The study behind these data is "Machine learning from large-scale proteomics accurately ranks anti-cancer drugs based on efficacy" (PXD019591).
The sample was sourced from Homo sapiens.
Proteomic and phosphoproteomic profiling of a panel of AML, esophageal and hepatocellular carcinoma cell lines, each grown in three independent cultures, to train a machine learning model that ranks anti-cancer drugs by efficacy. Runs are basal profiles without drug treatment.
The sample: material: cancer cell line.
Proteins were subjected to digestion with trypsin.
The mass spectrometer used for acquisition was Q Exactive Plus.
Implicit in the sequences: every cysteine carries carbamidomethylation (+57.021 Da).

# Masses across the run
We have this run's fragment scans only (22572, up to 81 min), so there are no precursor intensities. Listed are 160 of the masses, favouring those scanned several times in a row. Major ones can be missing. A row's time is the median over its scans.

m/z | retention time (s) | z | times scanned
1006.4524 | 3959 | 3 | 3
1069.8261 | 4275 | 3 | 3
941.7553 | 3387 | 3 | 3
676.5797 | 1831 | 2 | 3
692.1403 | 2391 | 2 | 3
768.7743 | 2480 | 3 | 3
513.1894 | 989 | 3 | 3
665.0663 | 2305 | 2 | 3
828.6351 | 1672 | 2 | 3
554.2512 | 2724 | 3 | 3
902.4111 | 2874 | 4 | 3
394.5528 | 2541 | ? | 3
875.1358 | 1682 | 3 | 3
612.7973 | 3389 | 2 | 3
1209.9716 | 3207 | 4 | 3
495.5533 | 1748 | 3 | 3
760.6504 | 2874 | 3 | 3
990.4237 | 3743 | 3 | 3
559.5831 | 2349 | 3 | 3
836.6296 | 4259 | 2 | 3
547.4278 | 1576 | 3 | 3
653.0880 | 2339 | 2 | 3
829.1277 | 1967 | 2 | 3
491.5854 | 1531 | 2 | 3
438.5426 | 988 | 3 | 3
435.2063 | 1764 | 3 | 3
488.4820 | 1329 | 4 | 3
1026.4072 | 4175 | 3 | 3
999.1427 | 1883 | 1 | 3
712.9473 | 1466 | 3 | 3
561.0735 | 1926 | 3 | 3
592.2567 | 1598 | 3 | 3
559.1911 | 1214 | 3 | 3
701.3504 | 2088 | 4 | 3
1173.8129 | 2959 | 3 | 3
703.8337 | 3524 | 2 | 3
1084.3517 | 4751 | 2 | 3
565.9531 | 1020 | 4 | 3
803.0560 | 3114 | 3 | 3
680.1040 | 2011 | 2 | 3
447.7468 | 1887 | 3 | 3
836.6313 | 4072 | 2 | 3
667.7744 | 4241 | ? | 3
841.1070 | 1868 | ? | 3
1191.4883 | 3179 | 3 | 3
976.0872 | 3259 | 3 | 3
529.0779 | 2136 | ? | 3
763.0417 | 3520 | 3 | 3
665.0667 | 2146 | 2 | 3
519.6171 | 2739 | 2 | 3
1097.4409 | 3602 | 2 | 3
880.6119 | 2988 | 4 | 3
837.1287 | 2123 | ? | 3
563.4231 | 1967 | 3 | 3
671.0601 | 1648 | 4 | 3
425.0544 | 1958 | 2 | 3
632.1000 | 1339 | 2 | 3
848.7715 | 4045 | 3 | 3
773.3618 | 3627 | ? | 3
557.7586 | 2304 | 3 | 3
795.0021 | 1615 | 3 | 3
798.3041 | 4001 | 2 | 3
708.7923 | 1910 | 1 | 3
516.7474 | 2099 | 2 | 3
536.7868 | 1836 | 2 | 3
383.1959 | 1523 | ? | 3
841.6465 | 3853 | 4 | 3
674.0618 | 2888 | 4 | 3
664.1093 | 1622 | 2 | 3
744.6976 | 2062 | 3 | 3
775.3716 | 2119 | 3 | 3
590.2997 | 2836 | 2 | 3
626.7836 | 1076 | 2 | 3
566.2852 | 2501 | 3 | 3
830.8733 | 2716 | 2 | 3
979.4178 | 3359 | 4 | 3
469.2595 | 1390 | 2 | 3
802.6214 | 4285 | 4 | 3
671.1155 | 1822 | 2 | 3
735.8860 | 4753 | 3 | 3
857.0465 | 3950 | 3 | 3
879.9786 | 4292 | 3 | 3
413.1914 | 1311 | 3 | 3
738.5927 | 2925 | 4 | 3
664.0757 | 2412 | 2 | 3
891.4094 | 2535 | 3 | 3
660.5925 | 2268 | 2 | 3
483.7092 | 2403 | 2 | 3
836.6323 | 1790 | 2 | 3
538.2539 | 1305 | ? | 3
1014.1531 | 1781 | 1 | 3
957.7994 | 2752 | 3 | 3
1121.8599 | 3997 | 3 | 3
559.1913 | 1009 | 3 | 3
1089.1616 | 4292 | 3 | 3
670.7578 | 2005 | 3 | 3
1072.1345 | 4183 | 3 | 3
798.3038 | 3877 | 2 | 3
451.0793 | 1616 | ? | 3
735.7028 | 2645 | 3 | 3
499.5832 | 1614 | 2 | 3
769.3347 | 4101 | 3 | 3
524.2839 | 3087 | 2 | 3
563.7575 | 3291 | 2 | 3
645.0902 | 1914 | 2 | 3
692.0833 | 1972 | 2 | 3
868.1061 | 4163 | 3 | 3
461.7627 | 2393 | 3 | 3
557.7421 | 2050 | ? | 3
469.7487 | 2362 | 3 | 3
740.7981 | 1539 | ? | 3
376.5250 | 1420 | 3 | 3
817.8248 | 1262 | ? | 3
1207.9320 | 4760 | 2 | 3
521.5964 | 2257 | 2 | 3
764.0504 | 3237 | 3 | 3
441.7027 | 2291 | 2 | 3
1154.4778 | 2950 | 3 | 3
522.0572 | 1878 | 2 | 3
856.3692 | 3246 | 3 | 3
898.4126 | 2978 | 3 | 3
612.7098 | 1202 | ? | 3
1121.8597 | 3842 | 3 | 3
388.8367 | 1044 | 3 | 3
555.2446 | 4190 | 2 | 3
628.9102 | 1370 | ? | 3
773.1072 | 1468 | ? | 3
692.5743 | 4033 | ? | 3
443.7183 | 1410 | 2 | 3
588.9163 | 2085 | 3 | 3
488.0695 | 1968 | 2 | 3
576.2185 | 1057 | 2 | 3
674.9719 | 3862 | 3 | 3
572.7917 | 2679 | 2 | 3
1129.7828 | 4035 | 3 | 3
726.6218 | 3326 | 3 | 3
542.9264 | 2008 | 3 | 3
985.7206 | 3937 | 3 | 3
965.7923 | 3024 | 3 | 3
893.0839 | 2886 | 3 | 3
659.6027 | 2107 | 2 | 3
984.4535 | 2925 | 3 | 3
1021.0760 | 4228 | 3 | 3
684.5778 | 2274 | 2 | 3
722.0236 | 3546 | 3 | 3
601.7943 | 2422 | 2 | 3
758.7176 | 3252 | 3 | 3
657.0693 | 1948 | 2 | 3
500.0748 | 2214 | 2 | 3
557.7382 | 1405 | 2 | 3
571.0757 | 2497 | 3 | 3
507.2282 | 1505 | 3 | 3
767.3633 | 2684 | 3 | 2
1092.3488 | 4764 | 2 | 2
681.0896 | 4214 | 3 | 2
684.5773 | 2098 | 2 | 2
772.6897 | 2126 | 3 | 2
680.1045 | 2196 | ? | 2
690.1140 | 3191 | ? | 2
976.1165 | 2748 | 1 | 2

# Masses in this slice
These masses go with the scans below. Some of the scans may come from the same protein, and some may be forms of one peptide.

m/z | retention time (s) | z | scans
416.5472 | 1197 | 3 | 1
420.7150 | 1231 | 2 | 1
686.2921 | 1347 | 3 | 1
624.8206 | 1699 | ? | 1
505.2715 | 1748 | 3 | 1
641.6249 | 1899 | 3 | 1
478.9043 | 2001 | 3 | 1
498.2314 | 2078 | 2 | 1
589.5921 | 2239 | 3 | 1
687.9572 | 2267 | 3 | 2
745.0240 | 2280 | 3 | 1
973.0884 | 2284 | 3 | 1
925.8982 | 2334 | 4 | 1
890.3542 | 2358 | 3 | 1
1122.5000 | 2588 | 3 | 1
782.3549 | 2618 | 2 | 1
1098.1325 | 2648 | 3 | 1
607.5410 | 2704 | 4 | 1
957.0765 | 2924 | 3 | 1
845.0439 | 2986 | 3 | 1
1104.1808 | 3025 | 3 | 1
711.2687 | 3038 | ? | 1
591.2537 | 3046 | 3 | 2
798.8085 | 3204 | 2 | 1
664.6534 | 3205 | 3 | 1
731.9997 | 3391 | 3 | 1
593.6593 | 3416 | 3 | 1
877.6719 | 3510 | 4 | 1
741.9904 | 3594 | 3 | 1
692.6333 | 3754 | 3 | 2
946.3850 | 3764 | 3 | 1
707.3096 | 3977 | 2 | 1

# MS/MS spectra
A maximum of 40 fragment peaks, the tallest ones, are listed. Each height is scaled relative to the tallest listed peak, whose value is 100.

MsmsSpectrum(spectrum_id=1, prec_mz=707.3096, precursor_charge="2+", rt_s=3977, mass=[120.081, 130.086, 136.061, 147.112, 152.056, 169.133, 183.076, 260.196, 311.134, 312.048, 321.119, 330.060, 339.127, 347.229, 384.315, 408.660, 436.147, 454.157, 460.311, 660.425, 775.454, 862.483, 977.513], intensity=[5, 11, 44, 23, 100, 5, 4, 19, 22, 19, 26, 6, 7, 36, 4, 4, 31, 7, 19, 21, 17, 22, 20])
Peptide candidates:
- (-17.03)-QASS(+79.97)DSDSILSLK - 50%
- (-17.03)-QAS(+79.97)SDSDSILSLK - 45%
The site of the modification is ambiguous.
Protein: Adenomatous polyposis coli protein (APC, P25054)
Peak assignments, taking the likeliest candidate:
| m/z | ion |
|---|---|
| 147.11 | y_1 |
| 260.20 | y_2 |
| 347.23 | y_3 |
| 460.31 | y_4 |
| 660.43 | y_6 |
| 775.45 | y_7 |
| 862.48 | y_8 |
| 977.51 | y_9 |
| 183.08 | b_2 |
| 130.09 | y_1-NH3 |
| 339.13 | b_4-H3PO4 |
| 454.16 | b_5-H3PO4 |

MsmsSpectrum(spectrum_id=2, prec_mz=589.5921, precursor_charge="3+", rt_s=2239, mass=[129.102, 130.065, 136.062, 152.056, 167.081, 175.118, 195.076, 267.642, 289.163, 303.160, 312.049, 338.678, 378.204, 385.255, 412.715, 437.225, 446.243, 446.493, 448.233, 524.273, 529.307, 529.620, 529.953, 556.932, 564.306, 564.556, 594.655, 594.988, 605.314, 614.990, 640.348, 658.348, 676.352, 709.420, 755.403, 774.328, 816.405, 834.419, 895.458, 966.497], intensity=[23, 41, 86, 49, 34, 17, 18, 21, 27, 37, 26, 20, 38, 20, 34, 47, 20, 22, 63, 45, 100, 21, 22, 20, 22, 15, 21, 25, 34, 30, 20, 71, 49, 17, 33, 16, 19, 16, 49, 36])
Peptide candidates:
- GRGPS(+79.97)PAAAS(+79.97)PEGSPLR - 99%
Protein: GEM-interacting protein (GMIP, Q9P107)
Peak assignments:
| m/z | ion |
|---|---|
| 175.12 | y_1 |
| 385.26 | y_3 |
| 529.31 | y_5 |
| 658.35 | y_6 |
| 755.40 | y_7 |
| 378.20 | y_7++ |
| 774.33 | b_8 |
| 412.72 | y_8-H3PO4++ |
| 895.46 | y_9-H3PO4 |
| 448.23 | y_9-H3PO4++ |
| 966.50 | y_10-H3PO4 |
| 437.23 | b_5-H3PO4 |
| 267.64 | b_6-H3PO4++ |
| 605.31 | b_7-H3PO4 |
| 303.16 | b_7-H3PO4++ |
| 676.35 | b_8-H3PO4 |
| 338.68 | b_8-H3PO4++ |
| 556.93 | prec-H3PO4+++ |

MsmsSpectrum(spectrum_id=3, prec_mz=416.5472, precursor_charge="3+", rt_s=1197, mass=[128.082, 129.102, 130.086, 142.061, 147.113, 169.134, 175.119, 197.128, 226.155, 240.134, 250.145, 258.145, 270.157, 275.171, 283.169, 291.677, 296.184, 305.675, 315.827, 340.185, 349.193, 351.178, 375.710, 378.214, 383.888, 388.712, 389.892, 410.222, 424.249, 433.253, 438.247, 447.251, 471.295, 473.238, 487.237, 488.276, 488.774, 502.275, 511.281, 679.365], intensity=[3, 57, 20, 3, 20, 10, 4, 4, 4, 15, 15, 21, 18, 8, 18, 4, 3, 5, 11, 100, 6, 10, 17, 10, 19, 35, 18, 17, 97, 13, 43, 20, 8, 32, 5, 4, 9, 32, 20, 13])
Peptide candidates:
- RRPEAS(+79.97)PVQK - 99%
Protein: MAP7 domain-containing protein 1 (MAP7D1, Q3KQU3)
Peak assignments:
| m/z | ion |
|---|---|
| 147.11 | y_1 |
| 275.17 | y_2 |
| 471.30 | y_4 |
| 270.16 | b_4++ |
| 305.68 | b_5++ |
| 487.24 | b_8++ |
| 129.10 | y_1-H2O |
| 130.09 | y_1-NH3 |
| 258.15 | y_2-NH3 |
| 296.18 | b_2-NH3 |
| 679.37 | b_6-H3PO4 |
| 340.19 | b_6-H3PO4++ |
| 388.71 | b_7-H3PO4++ |
| 438.25 | b_8-H3PO4++ |
| 502.28 | b_9-H3PO4++ |
| 383.89 | prec-H3PO4+++ |
| 169.13 | int(PV-CO) |
| 197.13 | int(PV) |

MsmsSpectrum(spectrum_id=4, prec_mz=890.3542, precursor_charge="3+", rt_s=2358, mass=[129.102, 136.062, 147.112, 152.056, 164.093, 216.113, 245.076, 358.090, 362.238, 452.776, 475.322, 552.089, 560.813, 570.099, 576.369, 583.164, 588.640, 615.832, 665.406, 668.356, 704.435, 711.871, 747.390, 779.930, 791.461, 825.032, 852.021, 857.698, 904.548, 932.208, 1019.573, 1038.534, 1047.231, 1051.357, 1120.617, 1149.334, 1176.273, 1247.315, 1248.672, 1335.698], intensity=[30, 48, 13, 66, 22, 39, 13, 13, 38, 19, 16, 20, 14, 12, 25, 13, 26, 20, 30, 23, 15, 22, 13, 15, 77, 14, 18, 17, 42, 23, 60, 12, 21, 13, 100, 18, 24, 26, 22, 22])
Peptide candidates:
- DSHS(+79.97)S(+79.97)EEDEASSQTDLSQTISKK - 35%
- DS(+79.97)HS(+79.97)SEEDEASSQTDLSQTISKK - 30%
- DS(+79.97)HSS(+79.97)EEDEASSQTDLSQTISKK - 30%
The site of the modification is ambiguous.
Protein: Torsin-1A-interacting protein 1 (TOR1AIP1, Q5JTV8)
Peak assignments, taking the likeliest candidate:
| m/z | ion |
|---|---|
| 147.11 | y_1 |
| 362.24 | y_3 |
| 475.32 | y_4 |
| 576.37 | y_5 |
| 704.44 | y_6 |
| 791.46 | y_7 |
| 904.55 | y_8 |
| 452.78 | y_8++ |
| 1019.57 | y_9 |
| 1120.62 | y_10 |
| 560.81 | y_10++ |
| 1248.67 | y_11 |
| 1335.70 | y_12 |
| 668.36 | y_12++ |
| 711.87 | y_13++ |
| 747.39 | y_14++ |
| 932.21 | b_7 |
| 1047.23 | b_8 |
| 1176.27 | b_9 |
| 588.64 | b_9++ |
| 1247.32 | b_10 |
| 129.10 | y_1-H2O |
| 615.83 | y_11-H2O++ |
| 1149.33 | b_10-H3PO4 |
| 857.70 | prec-H3PO4+++ |
| 245.08 | int(ED) |

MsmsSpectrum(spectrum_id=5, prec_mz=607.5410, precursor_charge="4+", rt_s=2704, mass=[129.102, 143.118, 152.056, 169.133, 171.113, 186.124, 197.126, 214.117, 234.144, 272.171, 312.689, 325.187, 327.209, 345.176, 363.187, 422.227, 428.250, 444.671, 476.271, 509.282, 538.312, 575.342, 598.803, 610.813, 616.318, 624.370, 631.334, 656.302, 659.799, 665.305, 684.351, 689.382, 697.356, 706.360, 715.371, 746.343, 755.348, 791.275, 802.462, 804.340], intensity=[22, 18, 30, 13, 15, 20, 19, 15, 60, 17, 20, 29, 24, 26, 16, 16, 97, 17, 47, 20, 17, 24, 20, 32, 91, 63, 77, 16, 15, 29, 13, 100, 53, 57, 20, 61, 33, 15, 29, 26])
Peptide candidates:
- GRLPNNSS(+79.97)RPST(+79.97)PTINVLESK - 20%
- GRLPNNS(+79.97)SRPST(+79.97)PTINVLESK - 20%
- GRLPNNS(+79.97)S(+79.97)RPSTPTINVLESK - 15%
- GRLPNNSSRPS(+79.97)T(+79.97)PTINVLESK - 10%
- none of these - 35%
The site of the modification is ambiguous.
Protein: Histone-lysine N-methyltransferase EZH2 (EZH2, Q15910), if the peptide is right
Peak assignments, taking the likeliest candidate:
| m/z | ion |
|---|---|
| 234.14 | y_2 |
| 363.19 | y_3 |
| 476.27 | y_4 |
| 575.34 | y_5 |
| 689.38 | y_6 |
| 802.46 | y_7 |
| 327.21 | b_3 |
| 538.31 | b_5 |
| 129.10 | y_1-H2O |
| 345.18 | y_3-H2O |
| 665.31 | b_12-H3PO4++ |
| 804.34 | b_14-H2O++ |
| 325.19 | int(LPN) |
| 428.25 | int(TINV) |

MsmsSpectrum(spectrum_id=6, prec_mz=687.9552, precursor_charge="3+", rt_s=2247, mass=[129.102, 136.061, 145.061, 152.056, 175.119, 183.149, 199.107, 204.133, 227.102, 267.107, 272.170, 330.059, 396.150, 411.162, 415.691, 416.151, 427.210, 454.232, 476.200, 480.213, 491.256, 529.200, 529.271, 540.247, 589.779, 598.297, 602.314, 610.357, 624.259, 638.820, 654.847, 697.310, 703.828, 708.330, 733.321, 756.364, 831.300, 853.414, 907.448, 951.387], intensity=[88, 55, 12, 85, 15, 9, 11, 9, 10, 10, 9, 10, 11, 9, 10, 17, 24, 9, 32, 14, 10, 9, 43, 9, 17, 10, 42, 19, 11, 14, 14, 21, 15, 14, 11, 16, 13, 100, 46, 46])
Peptide candidates:
- SGSS(+79.97)QELDVKPSAS(+79.97)PQER - 45%
- SGS(+79.97)SQELDVKPSAS(+79.97)PQER - 45%
- S(+79.97)GSSQELDVKPSAS(+79.97)PQER - 5%
The site of the modification is ambiguous.
Protein: Serine/arginine repetitive matrix protein 2 (SRRM2, Q9UQ35)
Peak assignments, taking the likeliest candidate:
| m/z | ion |
|---|---|
| 175.12 | y_1 |
| 529.27 | y_4 |
| 951.39 | y_8 |
| 476.20 | y_8++ |
| 540.25 | y_9++ |
| 589.78 | y_10++ |
| 703.83 | y_12++ |
| 145.06 | b_2 |
| 598.30 | y_5-H3PO4 |
| 756.36 | y_7-H3PO4 |
| 853.41 | y_8-H3PO4 |
| 427.21 | y_8-H3PO4++ |
| 491.26 | y_9-H3PO4++ |
| 654.85 | y_12-H3PO4++ |

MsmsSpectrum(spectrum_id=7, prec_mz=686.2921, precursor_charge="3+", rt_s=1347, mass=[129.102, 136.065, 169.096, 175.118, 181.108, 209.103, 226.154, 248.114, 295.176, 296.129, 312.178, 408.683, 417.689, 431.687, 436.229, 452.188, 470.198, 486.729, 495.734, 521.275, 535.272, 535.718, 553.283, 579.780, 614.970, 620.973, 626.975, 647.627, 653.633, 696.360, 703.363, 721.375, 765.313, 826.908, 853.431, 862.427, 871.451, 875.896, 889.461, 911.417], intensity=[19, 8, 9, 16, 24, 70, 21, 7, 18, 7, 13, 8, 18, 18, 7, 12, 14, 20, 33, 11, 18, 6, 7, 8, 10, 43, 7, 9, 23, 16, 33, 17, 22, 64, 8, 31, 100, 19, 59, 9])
Peptide candidates:
- HASSSPES(+79.97)PKPAPAPGS(+79.97)HR - 90%
Protein: Serine/arginine repetitive matrix protein 2 (SRRM2, Q9UQ35)
Peak assignments:
| m/z | ion |
|---|---|
| 175.12 | y_1 |
| 312.18 | y_2 |
| 209.10 | b_2 |
| 296.13 | b_3 |
| 470.20 | b_5 |
| 535.27 | y_5-H3PO4 |
| 703.36 | y_7-H3PO4 |
| 871.45 | y_9-H3PO4 |
| 436.23 | y_9-H3PO4++ |
| 875.90 | y_17-H3PO4++ |
| 911.42 | y_18-H3PO4++ |
| 452.19 | b_5-H2O |
| 765.31 | b_8-H3PO4 |
| 431.69 | b_9-H3PO4++ |
| 495.73 | b_10-H3PO4++ |
| 535.72 | b_10-H2O++ |
| 579.78 | b_12-H3PO4++ |
| 181.11 | a_2 |
| 653.63 | prec-H3PO4+++ |
| 169.10 | int(PA) |
| 226.15 | int(PK) |

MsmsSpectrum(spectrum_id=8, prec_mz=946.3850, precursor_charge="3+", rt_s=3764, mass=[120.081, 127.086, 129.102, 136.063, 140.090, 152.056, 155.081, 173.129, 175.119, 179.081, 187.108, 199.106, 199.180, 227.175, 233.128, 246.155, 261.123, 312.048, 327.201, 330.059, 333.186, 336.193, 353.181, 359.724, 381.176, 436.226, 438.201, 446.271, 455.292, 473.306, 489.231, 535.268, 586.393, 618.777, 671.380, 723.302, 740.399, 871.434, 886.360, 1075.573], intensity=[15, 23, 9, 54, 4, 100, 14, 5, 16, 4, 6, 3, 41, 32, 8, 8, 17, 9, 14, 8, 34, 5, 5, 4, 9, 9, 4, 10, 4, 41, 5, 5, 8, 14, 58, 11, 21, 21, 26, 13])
Peptide candidates:
- GPPEGSETMPYIDES(+79.97)PTMS(+79.97)PQLSAR - 95%
Protein: Active breakpoint cluster region-related protein (ABR, Q12979)
Peak assignments:
| m/z | ion |
|---|---|
| 175.12 | y_1 |
| 246.16 | y_2 |
| 333.19 | y_3 |
| 446.27 | y_4 |
| 671.38 | y_6 |
| 336.19 | y_6++ |
| 155.08 | b_2 |
| 381.18 | b_4 |
| 438.20 | b_5 |
| 886.36 | b_9 |
| 740.40 | y_7-H3PO4 |
| 871.43 | y_8-H3PO4 |
| 436.23 | y_8-H3PO4++ |
| 618.78 | y_11-H3PO4++ |
| 127.09 | a_2 |
| 353.18 | a_4 |
| 199.11 | int(PT) |
| 233.13 | int(PY-CO) |
| 261.12 | int(PY) |
| 489.23 | int(PYID) |

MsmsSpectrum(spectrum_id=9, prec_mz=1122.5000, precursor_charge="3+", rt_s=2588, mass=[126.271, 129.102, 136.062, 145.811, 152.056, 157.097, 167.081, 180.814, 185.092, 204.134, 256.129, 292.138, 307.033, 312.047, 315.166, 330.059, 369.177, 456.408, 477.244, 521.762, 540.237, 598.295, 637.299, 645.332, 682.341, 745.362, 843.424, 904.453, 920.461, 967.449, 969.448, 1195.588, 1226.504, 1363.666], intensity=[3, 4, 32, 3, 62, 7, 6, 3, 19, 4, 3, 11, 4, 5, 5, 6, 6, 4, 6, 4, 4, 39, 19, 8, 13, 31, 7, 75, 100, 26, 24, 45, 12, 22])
Peptide candidates:
- (+42.01)-AAPSPSGGGGSGGGSGSGTPGPVGS(+79.97)PAPGHPAVSSMQGK - 90%
Protein: Dual specificity mitogen-activated protein kinase kinase 4 (MAP2K4, P45985)
Peak assignments:
| m/z | ion |
|---|---|
| 204.13 | y_2 |
| 637.30 | y_6 |
| 904.45 | y_9 |
| 1195.59 | y_12 |
| 598.30 | y_12++ |
| 1363.67 | y_14 |
| 682.34 | y_14++ |
| 969.45 | y_20++ |
| 185.09 | b_2 |
| 369.18 | b_4 |
| 129.10 | y_1-H2O |
| 315.17 | y_3-NH3 |
| 745.36 | y_16-H3PO4++ |
| 843.42 | y_18-H3PO4++ |
| 920.46 | y_20-H3PO4++ |
| 167.08 | b_2-H2O |
| 157.10 | a_2 |
| 256.13 | int(APS) |
| 292.14 | int(PGH) |

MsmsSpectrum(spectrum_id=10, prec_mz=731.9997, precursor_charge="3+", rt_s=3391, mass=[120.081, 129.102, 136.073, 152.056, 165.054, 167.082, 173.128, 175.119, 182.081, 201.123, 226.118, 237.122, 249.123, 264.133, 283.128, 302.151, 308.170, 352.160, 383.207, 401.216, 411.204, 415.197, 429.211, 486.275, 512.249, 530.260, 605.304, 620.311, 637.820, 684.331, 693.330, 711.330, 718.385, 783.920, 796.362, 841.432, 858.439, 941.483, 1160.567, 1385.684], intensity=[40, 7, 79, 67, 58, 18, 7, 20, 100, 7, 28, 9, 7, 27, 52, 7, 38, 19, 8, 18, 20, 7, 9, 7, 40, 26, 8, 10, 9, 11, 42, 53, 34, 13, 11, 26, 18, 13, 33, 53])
Peptide candidates:
- LGHPEALSAGTGS(+79.97)PQPPSFTY - 45%
- LGHPEALS(+79.97)AGTGSPQPPSFTY - 35%
- LGHPEALSAGT(+79.97)GSPQPPSFTY - 5%
The site of the modification is ambiguous.
Protein: Zyxin (ZYX, Q15942)
Peak assignments, taking the likeliest candidate:
| m/z | ion |
|---|---|
| 182.08 | y_1 |
| 283.13 | y_2 |
| 711.33 | y_6 |
| 308.17 | b_3 |
| 605.30 | b_6 |
| 718.39 | b_7 |
| 693.33 | y_6-H2O |
| 858.44 | b_9-H2O |
| 1160.57 | b_13-H3PO4 |
| 1385.68 | b_15-H3PO4 |
| 173.13 | int(LS-CO) |
| 201.12 | int(LS) |
| 226.12 | int(PQ) |
| 249.12 | int(FT) |
| 429.21 | int(PPSF) |
| 530.26 | int(PPSFT) |
| 120.08 | immonium F |

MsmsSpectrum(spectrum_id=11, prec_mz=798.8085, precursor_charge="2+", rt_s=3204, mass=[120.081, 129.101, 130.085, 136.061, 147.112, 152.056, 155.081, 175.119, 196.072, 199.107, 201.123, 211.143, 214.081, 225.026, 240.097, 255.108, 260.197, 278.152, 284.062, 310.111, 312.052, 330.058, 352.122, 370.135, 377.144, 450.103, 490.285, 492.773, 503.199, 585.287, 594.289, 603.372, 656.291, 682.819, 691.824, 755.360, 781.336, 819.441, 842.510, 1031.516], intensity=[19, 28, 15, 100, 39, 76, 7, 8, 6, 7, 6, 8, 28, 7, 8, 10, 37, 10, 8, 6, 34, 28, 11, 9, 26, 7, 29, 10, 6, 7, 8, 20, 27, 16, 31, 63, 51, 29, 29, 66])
Peptide candidates:
- S(+79.97)GSSS(+79.97)PDSEITELK - 45%
- SGS(+79.97)SS(+79.97)PDSEITELK - 40%
- S(+79.97)GSS(+79.97)SPDSEITELK - 5%
The site of the modification is ambiguous.
Protein: CTP synthase 1 (CTPS1, P17812)
Peak assignments, taking the likeliest candidate:
| m/z | ion |
|---|---|
| 147.11 | y_1 |
| 260.20 | y_2 |
| 490.29 | y_4 |
| 603.37 | y_5 |
| 819.44 | y_7 |
| 1031.52 | y_9 |
| 225.03 | b_2 |
| 312.05 | b_3 |
| 129.10 | y_1-H2O |
| 130.09 | y_1-NH3 |
| 594.29 | y_11-H3PO4++ |
| 214.08 | b_3-H3PO4 |
| 284.06 | a_3 |

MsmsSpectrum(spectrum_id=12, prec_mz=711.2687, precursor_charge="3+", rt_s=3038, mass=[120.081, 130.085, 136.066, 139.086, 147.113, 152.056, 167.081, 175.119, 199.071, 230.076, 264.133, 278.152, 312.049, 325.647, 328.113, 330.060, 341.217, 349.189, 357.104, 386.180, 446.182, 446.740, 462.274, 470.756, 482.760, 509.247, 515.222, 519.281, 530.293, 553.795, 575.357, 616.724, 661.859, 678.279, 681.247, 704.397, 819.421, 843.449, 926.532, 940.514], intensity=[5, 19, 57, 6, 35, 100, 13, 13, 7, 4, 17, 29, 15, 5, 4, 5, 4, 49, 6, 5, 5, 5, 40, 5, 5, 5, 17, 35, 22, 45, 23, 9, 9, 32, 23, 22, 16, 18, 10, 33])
Peptide candidates:
- NDREYDS(+79.97)GDT(+79.97)DEIIAMK - 95%
Protein: Nucleolar protein 8 (NOL8, Q76FK4)
Peak assignments:
| m/z | ion |
|---|---|
| 147.11 | y_1 |
| 278.15 | y_2 |
| 349.19 | y_3 |
| 462.27 | y_4 |
| 575.36 | y_5 |
| 704.40 | y_6 |
| 819.42 | y_7 |
| 230.08 | b_2 |
| 386.18 | b_3 |
| 515.22 | b_4 |
| 678.28 | b_5 |
| 130.09 | y_1-NH3 |
| 509.25 | y_9-H3PO4++ |

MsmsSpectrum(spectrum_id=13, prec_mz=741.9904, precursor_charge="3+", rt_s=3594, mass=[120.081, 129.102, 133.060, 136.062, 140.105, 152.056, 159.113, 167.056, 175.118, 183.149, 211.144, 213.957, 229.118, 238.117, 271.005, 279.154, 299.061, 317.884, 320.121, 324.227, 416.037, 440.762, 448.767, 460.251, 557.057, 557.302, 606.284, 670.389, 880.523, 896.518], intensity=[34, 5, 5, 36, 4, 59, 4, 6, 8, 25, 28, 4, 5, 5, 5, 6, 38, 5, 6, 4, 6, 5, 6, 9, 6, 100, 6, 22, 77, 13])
Peptide candidates:
- HCCS(+79.97)TADFGDLPLLPPTSR - 60%
- HCCST(+79.97)ADFGDLPLLPPTSR - 30%
The site of the modification is ambiguous.
Protein: Retinoic acid-induced protein 1 (RAI1, Q7Z5J4)
Peak assignments, taking the likeliest candidate:
| m/z | ion |
|---|---|
| 175.12 | y_1 |
| 460.25 | y_4 |
| 557.30 | y_5 |
| 279.15 | y_5++ |
| 670.39 | y_6 |
| 880.52 | y_8 |
| 440.76 | y_8++ |
| 183.15 | int(LP-CO) |
| 211.14 | int(LP) |
| 229.12 | int(DL) |
| 320.12 | int(DFG) |
| 324.23 | int(LPL) |
| 120.08 | immonium F |

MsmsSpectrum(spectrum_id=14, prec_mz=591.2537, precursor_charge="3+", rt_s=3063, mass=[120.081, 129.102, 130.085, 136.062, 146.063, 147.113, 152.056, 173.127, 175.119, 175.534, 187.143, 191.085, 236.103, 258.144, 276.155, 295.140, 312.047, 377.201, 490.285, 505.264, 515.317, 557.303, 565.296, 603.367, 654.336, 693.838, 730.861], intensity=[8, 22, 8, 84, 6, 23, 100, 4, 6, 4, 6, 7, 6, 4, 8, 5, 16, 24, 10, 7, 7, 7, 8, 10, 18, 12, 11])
Peptide candidates:
- MSS(+79.97)PCHIEM(+15.99)ILTEK - 75%
- MS(+79.97)SPCHIEM(+15.99)ILTEK - 20%
The site of the modification is ambiguous.
Protein: Large ribosomal subunit protein uL22 (RPL17, P18621)
Peak assignments, taking the likeliest candidate:
| m/z | ion |
|---|---|
| 147.11 | y_1 |
| 276.16 | y_2 |
| 377.20 | y_3 |
| 490.29 | y_4 |
| 603.37 | y_5 |
| 565.30 | y_9++ |
| 693.84 | y_11++ |
| 129.10 | y_1-H2O |
| 130.09 | y_1-NH3 |
| 258.14 | y_2-H2O |
| 191.09 | a_2 |

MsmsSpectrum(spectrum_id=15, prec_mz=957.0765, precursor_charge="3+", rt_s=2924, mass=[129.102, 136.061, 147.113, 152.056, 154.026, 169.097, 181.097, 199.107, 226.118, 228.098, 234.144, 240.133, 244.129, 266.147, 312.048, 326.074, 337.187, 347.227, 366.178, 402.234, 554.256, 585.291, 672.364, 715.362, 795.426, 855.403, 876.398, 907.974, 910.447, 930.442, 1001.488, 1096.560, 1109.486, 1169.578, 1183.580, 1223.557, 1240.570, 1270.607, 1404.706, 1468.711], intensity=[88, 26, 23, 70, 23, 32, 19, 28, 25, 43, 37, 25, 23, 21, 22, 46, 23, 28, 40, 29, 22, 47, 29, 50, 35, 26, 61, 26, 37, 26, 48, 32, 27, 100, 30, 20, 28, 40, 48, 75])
Peptide candidates:
- SGT(+79.97)PTQDEMMDKPTSSSVDTM(+15.99)SLLSK - 75%
- S(+79.97)GTPTQDEMMDKPTSSSVDTM(+15.99)SLLSK - 15%
The site of the modification is ambiguous.
Protein: Regulation of nuclear pre-mRNA domain-containing protein 2 (RPRD2, Q5VT52)
Peak assignments, taking the likeliest candidate:
| m/z | ion |
|---|---|
| 147.11 | y_1 |
| 234.14 | y_2 |
| 347.23 | y_3 |
| 795.43 | y_7 |
| 910.45 | y_8 |
| 1096.56 | y_10 |
| 1183.58 | y_11 |
| 1270.61 | y_12 |
| 1468.71 | y_14 |
| 1109.49 | y_20++ |
| 326.07 | b_3 |
| 129.10 | y_1-H2O |
| 1404.71 | y_14-CH4SO |
| 228.10 | b_3-H3PO4 |
| 554.26 | b_6-H3PO4 |

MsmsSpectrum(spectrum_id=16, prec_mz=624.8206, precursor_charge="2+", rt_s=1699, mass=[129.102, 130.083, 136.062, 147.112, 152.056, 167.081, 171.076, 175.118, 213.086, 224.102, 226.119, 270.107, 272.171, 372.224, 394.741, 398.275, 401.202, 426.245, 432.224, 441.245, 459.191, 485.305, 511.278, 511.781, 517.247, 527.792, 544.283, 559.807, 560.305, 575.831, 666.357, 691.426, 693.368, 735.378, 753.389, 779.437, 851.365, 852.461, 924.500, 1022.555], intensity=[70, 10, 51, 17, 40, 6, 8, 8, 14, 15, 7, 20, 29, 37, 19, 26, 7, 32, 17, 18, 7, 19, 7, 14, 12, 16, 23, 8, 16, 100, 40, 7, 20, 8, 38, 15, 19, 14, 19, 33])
Peptide candidates:
- KGLVSPQS(+79.97)PQK - 99%
Protein: B-cell lymphoma 6 protein (BCL6, P41182)
Peak assignments:
| m/z | ion |
|---|---|
| 147.11 | y_1 |
| 372.22 | y_3 |
| 851.37 | y_7 |
| 398.28 | b_4 |
| 485.31 | b_5 |
| 129.10 | y_1-H2O |
| 441.25 | y_4-H3PO4 |
| 666.36 | y_6-H3PO4 |
| 753.39 | y_7-H3PO4 |
| 852.46 | y_8-H3PO4 |
| 1022.56 | y_10-H3PO4 |
| 511.78 | y_10-H3PO4++ |
| 779.44 | b_8-H3PO4 |
| 575.83 | prec-H3PO4++ |
| 226.12 | int(PQ) |

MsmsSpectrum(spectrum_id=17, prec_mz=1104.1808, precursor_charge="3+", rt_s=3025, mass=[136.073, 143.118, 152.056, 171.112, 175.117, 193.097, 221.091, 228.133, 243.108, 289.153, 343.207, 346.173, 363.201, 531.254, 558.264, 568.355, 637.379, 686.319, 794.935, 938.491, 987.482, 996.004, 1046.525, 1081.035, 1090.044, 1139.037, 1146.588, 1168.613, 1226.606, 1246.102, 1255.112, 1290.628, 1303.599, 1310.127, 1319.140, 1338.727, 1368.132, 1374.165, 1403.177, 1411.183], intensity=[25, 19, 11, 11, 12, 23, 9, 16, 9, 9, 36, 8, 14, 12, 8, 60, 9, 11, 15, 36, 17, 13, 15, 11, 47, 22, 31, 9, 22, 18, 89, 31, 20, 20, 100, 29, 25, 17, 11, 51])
Peptide candidates:
- GIGYGQGAGCLSTDTGEHLGLQFQQS(+79.97)PKPAR - 99%
Protein: Cysteine and glycine-rich protein 3 (CSRP3, P50461)
Peak assignments:
| m/z | ion |
|---|---|
| 175.12 | y_1 |
| 343.21 | y_3 |
| 568.36 | y_5 |
| 987.48 | y_17++ |
| 1139.04 | y_20++ |
| 1368.13 | y_25++ |
| 171.11 | b_2 |
| 228.13 | b_3 |
| 637.38 | y_6-H3PO4 |
| 1168.61 | y_10-H3PO4 |
| 1338.73 | y_12-H3PO4 |
| 794.94 | y_14-H3PO4++ |
| 938.49 | y_17-H3PO4++ |
| 996.00 | y_18-H3PO4++ |
| 1046.53 | y_19-H3PO4++ |
| 1090.04 | y_20-H3PO4++ |
| 1146.59 | y_21-H3PO4++ |
| 1226.61 | y_22-H3PO4++ |
| 1255.11 | y_23-H3PO4++ |
| 1290.63 | y_24-H3PO4++ |
| 1319.14 | y_25-H3PO4++ |
| 558.26 | b_6-H2O |
| 686.32 | b_8-H2O |
| 143.12 | a_2 |
| 193.10 | int(GY-CO) |
| 221.09 | int(GY) |
| 243.11 | int(GQG) |
| 136.07 | immonium Y |

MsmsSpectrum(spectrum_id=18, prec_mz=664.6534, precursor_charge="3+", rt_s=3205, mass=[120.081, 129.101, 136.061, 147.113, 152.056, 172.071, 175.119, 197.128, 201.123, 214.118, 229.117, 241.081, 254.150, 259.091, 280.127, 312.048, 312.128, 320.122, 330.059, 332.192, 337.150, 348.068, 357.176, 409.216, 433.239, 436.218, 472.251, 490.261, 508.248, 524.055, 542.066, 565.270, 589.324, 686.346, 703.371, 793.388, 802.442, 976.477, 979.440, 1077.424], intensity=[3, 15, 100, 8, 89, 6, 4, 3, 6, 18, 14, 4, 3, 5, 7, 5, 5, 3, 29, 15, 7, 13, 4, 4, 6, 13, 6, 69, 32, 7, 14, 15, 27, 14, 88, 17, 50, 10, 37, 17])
Peptide candidates:
- GAGGS(+79.97)PVGVEEGLVNVGTGQK - 99%
Protein: Retinoic acid-induced protein 1 (RAI1, Q7Z5J4)
Peak assignments:
| m/z | ion |
|---|---|
| 147.11 | y_1 |
| 332.19 | y_3 |
| 433.24 | y_4 |
| 490.26 | y_5 |
| 589.32 | y_6 |
| 703.37 | y_7 |
| 802.44 | y_8 |
| 1077.42 | b_12 |
| 129.10 | y_1-H2O |
| 472.25 | y_5-H2O |
| 686.35 | y_7-NH3 |
| 312.13 | b_5-H3PO4 |
| 508.25 | b_7-H3PO4 |
| 565.27 | b_8-H3PO4 |
| 793.39 | b_10-H3PO4 |
| 979.44 | b_12-H3PO4 |
| 197.13 | int(PV) |
| 201.12 | int(VE-CO) |
| 214.12 | int(VN) |
| 229.12 | int(VE) |
| 241.08 | int(EE-H2O) |
| 254.15 | int(PVG) |
| 259.09 | int(EE) |

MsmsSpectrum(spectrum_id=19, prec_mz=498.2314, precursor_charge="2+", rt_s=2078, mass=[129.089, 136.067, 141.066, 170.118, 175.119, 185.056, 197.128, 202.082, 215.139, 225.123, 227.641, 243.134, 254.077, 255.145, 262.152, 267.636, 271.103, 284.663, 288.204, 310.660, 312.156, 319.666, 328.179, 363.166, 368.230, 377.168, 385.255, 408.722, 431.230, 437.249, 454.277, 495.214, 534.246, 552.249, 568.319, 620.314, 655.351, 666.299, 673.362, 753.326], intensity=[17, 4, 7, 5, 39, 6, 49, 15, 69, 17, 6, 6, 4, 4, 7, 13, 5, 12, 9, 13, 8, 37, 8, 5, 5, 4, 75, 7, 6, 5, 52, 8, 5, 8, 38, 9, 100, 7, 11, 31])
Peptide candidates:
- ELSNS(+79.97)PLR - 99%
Protein: Serine/arginine repetitive matrix protein 2 (SRRM2, Q9UQ35)
Peak assignments:
| m/z | ion |
|---|---|
| 175.12 | y_1 |
| 288.20 | y_2 |
| 385.26 | y_3 |
| 552.25 | y_4 |
| 666.30 | y_5 |
| 753.33 | y_6 |
| 377.17 | y_6++ |
| 243.13 | b_2 |
| 368.23 | y_3-NH3 |
| 454.28 | y_4-H3PO4 |
| 534.25 | y_4-H2O |
| 227.64 | y_4-H3PO4++ |
| 568.32 | y_5-H3PO4 |
| 284.66 | y_5-H3PO4++ |
| 655.35 | y_6-H3PO4 |
| 328.18 | y_6-H3PO4++ |
| 225.12 | b_2-H2O |
| 312.16 | b_3-H2O |
| 215.14 | a_2 |
| 202.08 | int(SN) |

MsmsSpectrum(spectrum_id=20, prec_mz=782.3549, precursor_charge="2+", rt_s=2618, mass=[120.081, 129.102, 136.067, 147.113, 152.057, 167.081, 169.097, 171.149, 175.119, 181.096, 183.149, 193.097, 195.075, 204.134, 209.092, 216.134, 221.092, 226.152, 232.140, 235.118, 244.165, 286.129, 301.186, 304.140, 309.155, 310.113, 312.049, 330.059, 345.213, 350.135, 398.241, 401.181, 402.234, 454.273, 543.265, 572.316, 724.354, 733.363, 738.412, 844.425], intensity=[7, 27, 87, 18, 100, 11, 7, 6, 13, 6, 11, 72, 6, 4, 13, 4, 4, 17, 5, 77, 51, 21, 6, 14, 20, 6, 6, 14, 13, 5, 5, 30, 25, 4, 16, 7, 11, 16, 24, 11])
Peptide candidates:
- HPS(+79.97)PCQFTIATPK - 85%
- HPSPCQFT(+79.97)IATPK - 5%
The site of the modification is ambiguous.
Protein: Histone-lysine N-methyltransferase 2D (KMT2D, O14686)
Peak assignments, taking the likeliest candidate:
| m/z | ion |
|---|---|
| 147.11 | y_1 |
| 244.17 | y_2 |
| 345.21 | y_3 |
| 235.12 | b_2 |
| 129.10 | y_1-H2O |
| 398.24 | y_4-H2O |
| 304.14 | b_3-H3PO4 |
| 733.36 | prec-H3PO4++ |
| 120.08 | immonium F |

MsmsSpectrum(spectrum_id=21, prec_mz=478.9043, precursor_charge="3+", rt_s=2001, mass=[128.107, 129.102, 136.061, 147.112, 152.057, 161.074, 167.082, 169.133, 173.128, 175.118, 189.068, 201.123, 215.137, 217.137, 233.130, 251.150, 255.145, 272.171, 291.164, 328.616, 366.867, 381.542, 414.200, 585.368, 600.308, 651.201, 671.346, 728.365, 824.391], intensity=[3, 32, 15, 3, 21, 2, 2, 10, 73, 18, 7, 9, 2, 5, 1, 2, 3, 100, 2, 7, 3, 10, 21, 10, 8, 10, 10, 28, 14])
Peptide candidates: not identified

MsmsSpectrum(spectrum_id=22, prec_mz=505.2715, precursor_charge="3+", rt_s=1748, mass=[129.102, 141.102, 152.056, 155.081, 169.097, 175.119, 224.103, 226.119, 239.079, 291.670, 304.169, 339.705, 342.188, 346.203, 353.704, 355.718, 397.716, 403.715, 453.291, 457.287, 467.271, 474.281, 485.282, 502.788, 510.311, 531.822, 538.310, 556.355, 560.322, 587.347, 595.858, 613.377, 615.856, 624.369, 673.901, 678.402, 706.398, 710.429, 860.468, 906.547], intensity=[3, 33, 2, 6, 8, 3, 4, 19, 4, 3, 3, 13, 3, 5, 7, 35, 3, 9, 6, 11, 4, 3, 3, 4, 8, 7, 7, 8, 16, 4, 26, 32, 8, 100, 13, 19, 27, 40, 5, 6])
Peptide candidates:
- S(+79.97)VGQRPVPGVGRPK - 99%
Protein: Unconventional myosin-If (MYO1F, O00160)
Peak assignments:
| m/z | ion |
|---|---|
| 457.29 | y_4 |
| 556.36 | y_5 |
| 613.38 | y_6 |
| 710.43 | y_7 |
| 355.72 | y_7++ |
| 906.55 | y_9 |
| 595.86 | y_11++ |
| 624.37 | y_12++ |
| 673.90 | y_13++ |
| 129.10 | y_1-H2O |
| 587.35 | y_11-NH3++ |
| 615.86 | y_12-NH3++ |
| 169.10 | b_2-H3PO4 |
| 226.12 | b_3-H3PO4 |
| 304.17 | b_6-H3PO4++ |
| 706.40 | b_7-H3PO4 |
| 353.70 | b_7-H3PO4++ |
| 860.47 | b_9-H3PO4 |
| 239.08 | a_2 |
| 155.08 | int(PG) |
| 342.19 | int(GQR) |
| 467.27 | int(PGVGR) |

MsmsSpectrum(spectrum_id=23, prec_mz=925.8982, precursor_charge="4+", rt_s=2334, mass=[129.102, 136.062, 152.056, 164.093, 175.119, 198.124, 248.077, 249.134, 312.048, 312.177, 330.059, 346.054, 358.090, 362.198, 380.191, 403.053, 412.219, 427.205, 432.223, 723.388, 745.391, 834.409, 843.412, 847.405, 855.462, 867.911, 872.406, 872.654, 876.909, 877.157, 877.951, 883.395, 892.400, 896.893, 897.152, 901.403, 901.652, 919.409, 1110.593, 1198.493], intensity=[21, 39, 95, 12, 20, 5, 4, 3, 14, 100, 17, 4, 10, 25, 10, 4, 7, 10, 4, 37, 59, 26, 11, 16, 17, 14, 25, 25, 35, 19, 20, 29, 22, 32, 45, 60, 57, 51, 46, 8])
Peptide candidates:
- KS(+79.97)SFNVSDVARPEAAGS(+79.97)PPEEGGCTEGTPAKDHR - 25%
- KSSFNVS(+79.97)DVARPEAAGS(+79.97)PPEEGGCTEGTPAKDHR - 15%
- KSS(+79.97)FNVSDVARPEAAGS(+79.97)PPEEGGCTEGTPAKDHR - 15%
- none of these - 45%
The site of the modification is ambiguous.
Protein: Rho GTPase-activating protein 45 (ARHGAP45, Q92619), if the peptide is right
Peak assignments, taking the likeliest candidate:
| m/z | ion |
|---|---|
| 175.12 | y_1 |
| 312.18 | y_2 |
| 427.21 | y_3 |
| 723.39 | y_6 |
| 362.20 | y_6++ |
| 919.41 | y_17++ |
| 198.12 | b_2-H3PO4 |
| 432.22 | b_4-H3PO4 |
| 883.40 | b_17-H3PO4++ |
| 901.40 | prec-H3PO4++++ |
| 412.22 | int(PAKD) |
| 901.65 | prec-H3PO4++++ isotope |

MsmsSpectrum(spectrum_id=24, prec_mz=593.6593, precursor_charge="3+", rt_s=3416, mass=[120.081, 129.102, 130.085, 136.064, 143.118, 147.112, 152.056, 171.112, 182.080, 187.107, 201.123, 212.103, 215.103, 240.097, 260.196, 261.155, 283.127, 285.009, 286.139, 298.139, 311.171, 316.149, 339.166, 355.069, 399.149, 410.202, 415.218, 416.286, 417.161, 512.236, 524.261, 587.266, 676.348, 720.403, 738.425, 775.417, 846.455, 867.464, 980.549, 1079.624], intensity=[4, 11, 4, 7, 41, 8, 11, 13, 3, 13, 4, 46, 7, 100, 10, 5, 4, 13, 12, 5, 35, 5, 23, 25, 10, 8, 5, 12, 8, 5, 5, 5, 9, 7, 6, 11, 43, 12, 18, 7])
Peptide candidates:
- GLDVDSLVIEHIQVNK - 99%
Protein: Large ribosomal subunit protein uL22 (RPL17, P18621)
Peak assignments:
| m/z | ion |
|---|---|
| 147.11 | y_1 |
| 261.16 | y_2 |
| 738.43 | y_6 |
| 867.46 | y_7 |
| 980.55 | y_8 |
| 1079.62 | y_9 |
| 171.11 | b_2 |
| 286.14 | b_3 |
| 587.27 | b_6 |
| 129.10 | y_1-H2O |
| 130.09 | y_1-NH3 |
| 143.12 | a_2 |
| 298.14 | int(DSL-H2O) |
| 316.15 | int(DSL) |
| 415.22 | int(VDSL) |
| 417.16 | int(DVDS) |

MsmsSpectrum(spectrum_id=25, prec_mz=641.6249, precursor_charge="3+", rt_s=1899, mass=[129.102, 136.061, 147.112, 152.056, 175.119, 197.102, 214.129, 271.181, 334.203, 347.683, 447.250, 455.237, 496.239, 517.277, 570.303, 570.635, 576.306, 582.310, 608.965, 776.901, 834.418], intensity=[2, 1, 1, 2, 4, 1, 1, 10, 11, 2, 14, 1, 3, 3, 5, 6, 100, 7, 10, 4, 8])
Peptide candidates:
- GRGPSPAAAS(+79.97)PEGS(+79.97)PLRR - 90%
Protein: GEM-interacting protein (GMIP, Q9P107)
Peak assignments:
| m/z | ion |
|---|---|
| 175.12 | y_1 |
| 271.18 | y_4++ |
| 496.24 | y_8++ |
| 214.13 | b_2 |
| 455.24 | b_5 |
| 347.68 | b_8++ |
| 334.20 | y_6-H3PO4++ |
| 447.25 | y_8-H3PO4++ |
| 197.10 | b_2-NH3 |
| 834.42 | b_10-H3PO4 |
| 608.97 | prec-H3PO4+++ |

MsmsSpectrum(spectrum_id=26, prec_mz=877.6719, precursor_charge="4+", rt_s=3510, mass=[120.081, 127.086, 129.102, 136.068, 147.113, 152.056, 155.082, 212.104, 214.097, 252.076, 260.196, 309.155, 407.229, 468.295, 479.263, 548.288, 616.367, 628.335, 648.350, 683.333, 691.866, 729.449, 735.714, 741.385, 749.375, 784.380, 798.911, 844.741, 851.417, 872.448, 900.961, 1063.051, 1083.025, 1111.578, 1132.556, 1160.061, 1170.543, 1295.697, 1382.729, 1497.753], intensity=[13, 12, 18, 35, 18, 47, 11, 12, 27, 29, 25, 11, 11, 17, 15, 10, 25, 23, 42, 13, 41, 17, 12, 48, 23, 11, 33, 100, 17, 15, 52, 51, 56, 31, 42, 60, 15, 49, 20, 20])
Peptide candidates:
- KEELGASS(+79.97)PSYGPPNLGFVDSPSSGTHLGGLELK - 50%
- KEELGAS(+79.97)SPSYGPPNLGFVDSPSSGTHLGGLELK - 20%
- KEELGASSPSY(+79.97)GPPNLGFVDSPSSGTHLGGLELK - 15%
- KEELGASSPS(+79.97)YGPPNLGFVDSPSSGTHLGGLELK - 5%
The site of the modification is ambiguous.
Protein: Histone-lysine N-methyltransferase 2D (KMT2D, O14686)
Peak assignments, taking the likeliest candidate:
| m/z | ion |
|---|---|
| 147.11 | y_1 |
| 260.20 | y_2 |
| 616.37 | y_6 |
| 729.45 | y_7 |
| 1295.70 | y_13 |
| 648.35 | y_13++ |
| 1382.73 | y_14 |
| 691.87 | y_14++ |
| 1497.75 | y_15 |
| 749.38 | y_15++ |
| 798.91 | y_16++ |
| 872.45 | y_17++ |
| 900.96 | y_18++ |
| 1063.05 | y_21++ |
| 1111.58 | y_22++ |
| 741.39 | y_22+++ |
| 628.34 | b_6 |
| 129.10 | y_1-H2O |
| 784.38 | b_8-H3PO4 |
| 127.09 | int(GP-CO) |
| 155.08 | int(GP) |
| 212.10 | int(PN) |
| 309.16 | int(PPN) |
| 479.26 | int(PPNLG) |
| 120.08 | immonium F |

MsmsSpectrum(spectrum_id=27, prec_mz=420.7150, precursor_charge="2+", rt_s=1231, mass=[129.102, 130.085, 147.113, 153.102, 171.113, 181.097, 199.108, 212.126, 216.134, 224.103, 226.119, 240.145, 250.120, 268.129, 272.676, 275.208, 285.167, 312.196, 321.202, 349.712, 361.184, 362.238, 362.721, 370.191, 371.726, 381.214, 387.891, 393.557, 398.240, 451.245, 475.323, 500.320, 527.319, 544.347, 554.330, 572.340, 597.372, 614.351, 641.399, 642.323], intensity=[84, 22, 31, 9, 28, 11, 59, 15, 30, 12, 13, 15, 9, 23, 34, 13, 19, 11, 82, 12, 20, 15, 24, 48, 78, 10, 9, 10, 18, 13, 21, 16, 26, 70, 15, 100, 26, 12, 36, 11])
Peptide candidates:
- TPS(+79.97)ISKK - 99%
Protein: Rho GTPase-activating protein 45 (ARHGAP45, Q92619)
Peak assignments:
| m/z | ion |
|---|---|
| 147.11 | y_1 |
| 275.21 | y_2 |
| 362.24 | y_3 |
| 475.32 | y_4 |
| 642.32 | y_5 |
| 370.19 | y_6++ |
| 199.11 | b_2 |
| 129.10 | y_1-H2O |
| 130.09 | y_1-NH3 |
| 544.35 | y_5-H3PO4 |
| 272.68 | y_5-H3PO4++ |
| 641.40 | y_6-H3PO4 |
| 321.20 | y_6-H3PO4++ |
| 361.18 | y_6-H2O++ |
| 181.10 | b_2-H2O |
| 268.13 | b_3-H3PO4 |
| 381.21 | b_4-H3PO4 |
| 171.11 | a_2 |
| 371.73 | prec-H3PO4++ |
| 216.13 | int(SK) |

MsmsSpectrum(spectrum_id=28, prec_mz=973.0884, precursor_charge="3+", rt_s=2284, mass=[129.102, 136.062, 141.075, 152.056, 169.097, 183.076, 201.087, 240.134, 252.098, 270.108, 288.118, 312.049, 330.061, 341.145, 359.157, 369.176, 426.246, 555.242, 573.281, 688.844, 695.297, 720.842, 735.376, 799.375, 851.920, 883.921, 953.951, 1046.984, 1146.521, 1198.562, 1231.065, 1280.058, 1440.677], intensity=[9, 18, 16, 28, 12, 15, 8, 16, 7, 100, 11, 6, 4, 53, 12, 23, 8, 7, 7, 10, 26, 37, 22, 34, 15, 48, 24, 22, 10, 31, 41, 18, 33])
Peptide candidates:
- (+42.01)-SASAPAAEGEGT(+79.97)PTQPASEKEPEM(+15.99)PGPR - 90%
Protein: Protein DEK (DEK, P35659)
Peak assignments:
| m/z | ion |
|---|---|
| 426.25 | y_4 |
| 573.28 | y_5 |
| 799.38 | y_7 |
| 1440.68 | y_13 |
| 720.84 | y_13++ |
| 883.92 | y_16++ |
| 1280.06 | y_24++ |
| 201.09 | b_2 |
| 288.12 | b_3 |
| 359.16 | b_4 |
| 735.38 | y_7-CH4SO |
| 688.84 | y_13-CH4SO++ |
| 851.92 | y_16-CH4SO++ |
| 953.95 | y_18-H3PO4++ |
| 1046.98 | y_20-H3PO4++ |
| 1231.07 | y_24-H3PO4++ |
| 183.08 | b_2-H2O |
| 270.11 | b_3-H2O |
| 341.15 | b_4-H2O |
| 169.10 | int(AP) |
| 240.13 | int(APA) |
| 369.18 | int(PAAE) |
| 555.24 | int(PAAEGE) |

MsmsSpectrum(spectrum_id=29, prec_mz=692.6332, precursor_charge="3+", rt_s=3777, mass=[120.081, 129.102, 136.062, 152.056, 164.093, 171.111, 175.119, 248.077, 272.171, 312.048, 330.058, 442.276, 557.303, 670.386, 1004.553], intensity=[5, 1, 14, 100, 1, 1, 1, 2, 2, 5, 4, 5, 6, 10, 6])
Peptide candidates:
- AGMSSNQSIS(+79.97)S(+79.97)PVLDAVPR - 20%
- AGMSSNQS(+79.97)ISS(+79.97)PVLDAVPR - 15%
- AGMS(+79.97)SNQSISS(+79.97)PVLDAVPR - 15%
- AGMSS(+79.97)NQSISS(+79.97)PVLDAVPR - 15%
- none of these - 35%
The site of the modification is ambiguous.
Protein: Serine/arginine repetitive matrix protein 2 (SRRM2, Q9UQ35), if the peptide is right
Peak assignments, taking the likeliest candidate:
| m/z | ion |
|---|---|
| 175.12 | y_1 |
| 272.17 | y_2 |
| 442.28 | y_4 |
| 557.30 | y_5 |
| 670.39 | y_6 |

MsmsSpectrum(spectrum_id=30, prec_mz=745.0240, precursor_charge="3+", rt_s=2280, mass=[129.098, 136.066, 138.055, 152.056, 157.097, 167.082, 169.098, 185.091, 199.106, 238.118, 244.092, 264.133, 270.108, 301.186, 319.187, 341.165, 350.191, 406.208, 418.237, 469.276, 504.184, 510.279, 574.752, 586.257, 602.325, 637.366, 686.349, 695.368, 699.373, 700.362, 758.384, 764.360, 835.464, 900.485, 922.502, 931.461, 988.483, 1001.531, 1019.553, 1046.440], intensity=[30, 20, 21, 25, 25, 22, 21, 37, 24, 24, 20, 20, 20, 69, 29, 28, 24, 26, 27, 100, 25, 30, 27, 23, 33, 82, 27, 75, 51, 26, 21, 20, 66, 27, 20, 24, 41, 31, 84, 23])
Peptide candidates:
- ESAAPAS(+79.97)PAPSPAPSPTPAPPQK - 45%
- ESAAPASPAPS(+79.97)PAPSPTPAPPQK - 30%
- ES(+79.97)AAPASPAPSPAPSPTPAPPQK - 15%
The site of the modification is ambiguous.
Protein: MAP7 domain-containing protein 1 (MAP7D1, Q3KQU3)
Peak assignments, taking the likeliest candidate:
| m/z | ion |
|---|---|
| 469.28 | y_4 |
| 637.37 | y_6 |
| 319.19 | y_6++ |
| 835.46 | y_8 |
| 418.24 | y_8++ |
| 922.50 | y_9 |
| 1019.55 | y_10 |
| 510.28 | y_10++ |
| 270.11 | b_3-H2O |
| 764.36 | b_9-H3PO4 |
| 504.18 | int(PAS(+79.97)PA) |

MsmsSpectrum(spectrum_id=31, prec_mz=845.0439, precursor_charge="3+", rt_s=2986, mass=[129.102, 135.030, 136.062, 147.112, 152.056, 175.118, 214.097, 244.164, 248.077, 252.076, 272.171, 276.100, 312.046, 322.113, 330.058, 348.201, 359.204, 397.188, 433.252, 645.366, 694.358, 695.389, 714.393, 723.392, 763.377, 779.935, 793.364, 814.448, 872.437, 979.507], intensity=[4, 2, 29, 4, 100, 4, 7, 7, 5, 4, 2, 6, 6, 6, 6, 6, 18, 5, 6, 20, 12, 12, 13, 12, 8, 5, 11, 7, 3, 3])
Peptide candidates:
- AGM(+15.99)SSNQSISS(+79.97)PVLDAVPRT(+79.97)PSR - 60%
- AGM(+15.99)SSNQS(+79.97)ISSPVLDAVPRT(+79.97)PSR - 15%
- AGM(+15.99)SSNQSIS(+79.97)SPVLDAVPRT(+79.97)PSR - 5%
- none of these - 20%
The site of the modification is ambiguous.
Protein: Serine/arginine repetitive matrix protein 2 (SRRM2, Q9UQ35), if the peptide is right
Peak assignments, taking the likeliest candidate:
| m/z | ion |
|---|---|
| 175.12 | y_1 |
| 359.20 | y_3 |
| 793.36 | y_6 |
| 397.19 | y_6++ |
| 694.36 | y_12++ |
| 276.10 | b_3 |
| 695.39 | y_6-H3PO4 |
| 348.20 | y_6-H3PO4++ |
| 433.25 | y_8-H3PO4++ |
| 645.37 | y_12-H3PO4++ |
| 872.44 | y_16-H3PO4++ |

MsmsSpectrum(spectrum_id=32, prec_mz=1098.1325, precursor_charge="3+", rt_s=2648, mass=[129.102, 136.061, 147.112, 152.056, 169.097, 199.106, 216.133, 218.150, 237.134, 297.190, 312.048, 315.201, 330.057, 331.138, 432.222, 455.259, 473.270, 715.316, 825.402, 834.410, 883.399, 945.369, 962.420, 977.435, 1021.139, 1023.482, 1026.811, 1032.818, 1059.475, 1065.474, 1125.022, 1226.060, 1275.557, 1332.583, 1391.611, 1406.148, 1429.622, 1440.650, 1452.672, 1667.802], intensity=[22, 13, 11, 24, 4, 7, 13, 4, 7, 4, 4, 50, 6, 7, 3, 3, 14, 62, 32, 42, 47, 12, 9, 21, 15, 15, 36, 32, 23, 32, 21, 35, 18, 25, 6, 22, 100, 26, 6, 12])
Peptide candidates:
- KSS(+79.97)FNVSDVARPEAAGS(+79.97)PPEEGGCTEGTPAK - 55%
- KSSFNVS(+79.97)DVARPEAAGS(+79.97)PPEEGGCTEGTPAK - 20%
- KS(+79.97)SFNVSDVARPEAAGS(+79.97)PPEEGGCTEGTPAK - 20%
The site of the modification is ambiguous.
Protein: Rho GTPase-activating protein 45 (ARHGAP45, Q92619)
Peak assignments, taking the likeliest candidate:
| m/z | ion |
|---|---|
| 147.11 | y_1 |
| 218.15 | y_2 |
| 315.20 | y_3 |
| 473.27 | y_5 |
| 977.44 | y_10 |
| 1429.62 | y_14 |
| 715.32 | y_14++ |
| 216.13 | b_2 |
| 945.37 | b_8 |
| 129.10 | y_1-H2O |
| 297.19 | y_3-H2O |
| 455.26 | y_5-H2O |
| 962.42 | y_20-H3PO4++ |
| 199.11 | b_2-NH3 |
| 432.22 | b_4-H3PO4 |
| 883.40 | b_17-H3PO4++ |
| 1065.47 | prec-H3PO4+++ |
| 169.10 | int(PA) |

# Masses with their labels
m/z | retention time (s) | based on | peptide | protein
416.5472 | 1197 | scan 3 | RRPEAS(+79.97)PVQK | MAP7D1
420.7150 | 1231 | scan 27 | TPS(+79.97)ISKK | ARHGAP45
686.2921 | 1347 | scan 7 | HASSSPES(+79.97)PKPAPAPGS(+79.97)HR | SRRM2
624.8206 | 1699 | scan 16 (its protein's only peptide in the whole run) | KGLVSPQS(+79.97)PQK | BCL6 (rests on one peptide)
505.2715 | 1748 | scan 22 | S(+79.97)VGQRPVPGVGRPK | MYO1F
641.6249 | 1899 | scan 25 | GRGPSPAAAS(+79.97)PEGS(+79.97)PLRR | GMIP
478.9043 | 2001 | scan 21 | unlabelled | -
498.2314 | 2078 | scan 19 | ELSNS(+79.97)PLR | SRRM2
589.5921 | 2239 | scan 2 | GRGPS(+79.97)PAAAS(+79.97)PEGSPLR | GMIP
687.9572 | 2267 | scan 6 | SGSS(+79.97)QELDVKPSAS(+79.97)PQER (site uncertain) | SRRM2
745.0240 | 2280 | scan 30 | ESAAPAS(+79.97)PAPSPAPSPTPAPPQK (site uncertain) | MAP7D1
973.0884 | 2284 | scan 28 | (+42.01)-SASAPAAEGEGT(+79.97)PTQPASEKEPEM(+15.99)PGPR | DEK
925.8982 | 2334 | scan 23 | KS(+79.97)SFNVSDVARPEAAGS(+79.97)PPEEGGCTEGTPAKDHR (only a guess) | ARHGAP45, if the peptide is right
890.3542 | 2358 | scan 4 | DSHS(+79.97)S(+79.97)EEDEASSQTDLSQTISKK (site uncertain) | TOR1AIP1
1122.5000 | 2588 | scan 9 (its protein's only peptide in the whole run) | (+42.01)-AAPSPSGGGGSGGGSGSGTPGPVGS(+79.97)PAPGHPAVSSMQGK | MAP2K4 (rests on one peptide)
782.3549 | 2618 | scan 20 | HPS(+79.97)PCQFTIATPK (site uncertain) | KMT2D
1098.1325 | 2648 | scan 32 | KSS(+79.97)FNVSDVARPEAAGS(+79.97)PPEEGGCTEGTPAK (site uncertain) | ARHGAP45
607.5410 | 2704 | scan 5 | GRLPNNSS(+79.97)RPST(+79.97)PTINVLESK (only a guess) | EZH2, if the peptide is right
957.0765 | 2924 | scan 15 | SGT(+79.97)PTQDEMMDKPTSSSVDTM(+15.99)SLLSK (site uncertain) | RPRD2
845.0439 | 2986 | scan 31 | AGM(+15.99)SSNQSISS(+79.97)PVLDAVPRT(+79.97)PSR (uncertain) | SRRM2, if the peptide is right
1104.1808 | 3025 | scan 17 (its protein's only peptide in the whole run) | GIGYGQGAGCLSTDTGEHLGLQFQQS(+79.97)PKPAR | CSRP3 (rests on one peptide)
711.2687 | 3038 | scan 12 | NDREYDS(+79.97)GDT(+79.97)DEIIAMK | NOL8
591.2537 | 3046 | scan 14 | MSS(+79.97)PCHIEM(+15.99)ILTEK (site uncertain) | RPL17
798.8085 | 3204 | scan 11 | S(+79.97)GSSS(+79.97)PDSEITELK (site uncertain) | CTPS1
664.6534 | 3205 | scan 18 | GAGGS(+79.97)PVGVEEGLVNVGTGQK | RAI1
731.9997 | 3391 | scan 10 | LGHPEALSAGTGS(+79.97)PQPPSFTY (site uncertain) | ZYX
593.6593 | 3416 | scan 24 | GLDVDSLVIEHIQVNK | RPL17
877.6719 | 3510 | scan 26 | KEELGASS(+79.97)PSYGPPNLGFVDSPSSGTHLGGLELK (site uncertain) | KMT2D
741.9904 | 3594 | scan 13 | HCCS(+79.97)TADFGDLPLLPPTSR (site uncertain) | RAI1
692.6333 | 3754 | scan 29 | AGMSSNQSIS(+79.97)S(+79.97)PVLDAVPR (only a guess) | SRRM2, if the peptide is right
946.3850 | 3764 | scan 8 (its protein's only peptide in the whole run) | GPPEGSETMPYIDES(+79.97)PTMS(+79.97)PQLSAR | ABR (rests on one peptide)
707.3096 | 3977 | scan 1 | (-17.03)-QASS(+79.97)DSDSILSLK (site uncertain) | APC

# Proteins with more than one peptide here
- Scans 2 and 25: 2 peptides of GEM-interacting protein (GMIP, Q9P107). These scans cover residues 910-927 of its 970 residues.
- Scans 3 and 30: 2 peptides of MAP7 domain-containing protein 1 (MAP7D1, Q3KQU3). These scans cover residues 405-414 and 538-560 of its 841 residues.
- Scans 6, 7 and 19: 3 peptides of Serine/arginine repetitive matrix protein 2 (SRRM2, Q9UQ35). These scans cover residues 433-451, 1316-1323 and 1539-1556 of its 2752 residues. Scans 29 and 31 may belong here too.
- Scans 13 and 18: 2 peptides of Retinoic acid-induced protein 1 (RAI1, Q7Z5J4). These scans cover residues 843-861 and 1370-1390 of its 1906 residues.
- Scans 14 and 24: 2 peptides of Large ribosomal subunit protein uL22 (RPL17, P18621). These scans cover residues 106-121 and 140-153 of its 184 residues.
- Scans 20 and 26: 2 peptides of Histone-lysine N-methyltransferase 2D (KMT2D, O14686). These scans cover residues 2289-2322 and 3128-3140 of its 5537 residues.
- Scans 27 and 32: 2 peptides of Rho GTPase-activating protein 45 (ARHGAP45, Q92619). These scans cover residues 12-18 and 576-606 of its 1136 residues. Scan 23 may belong here too.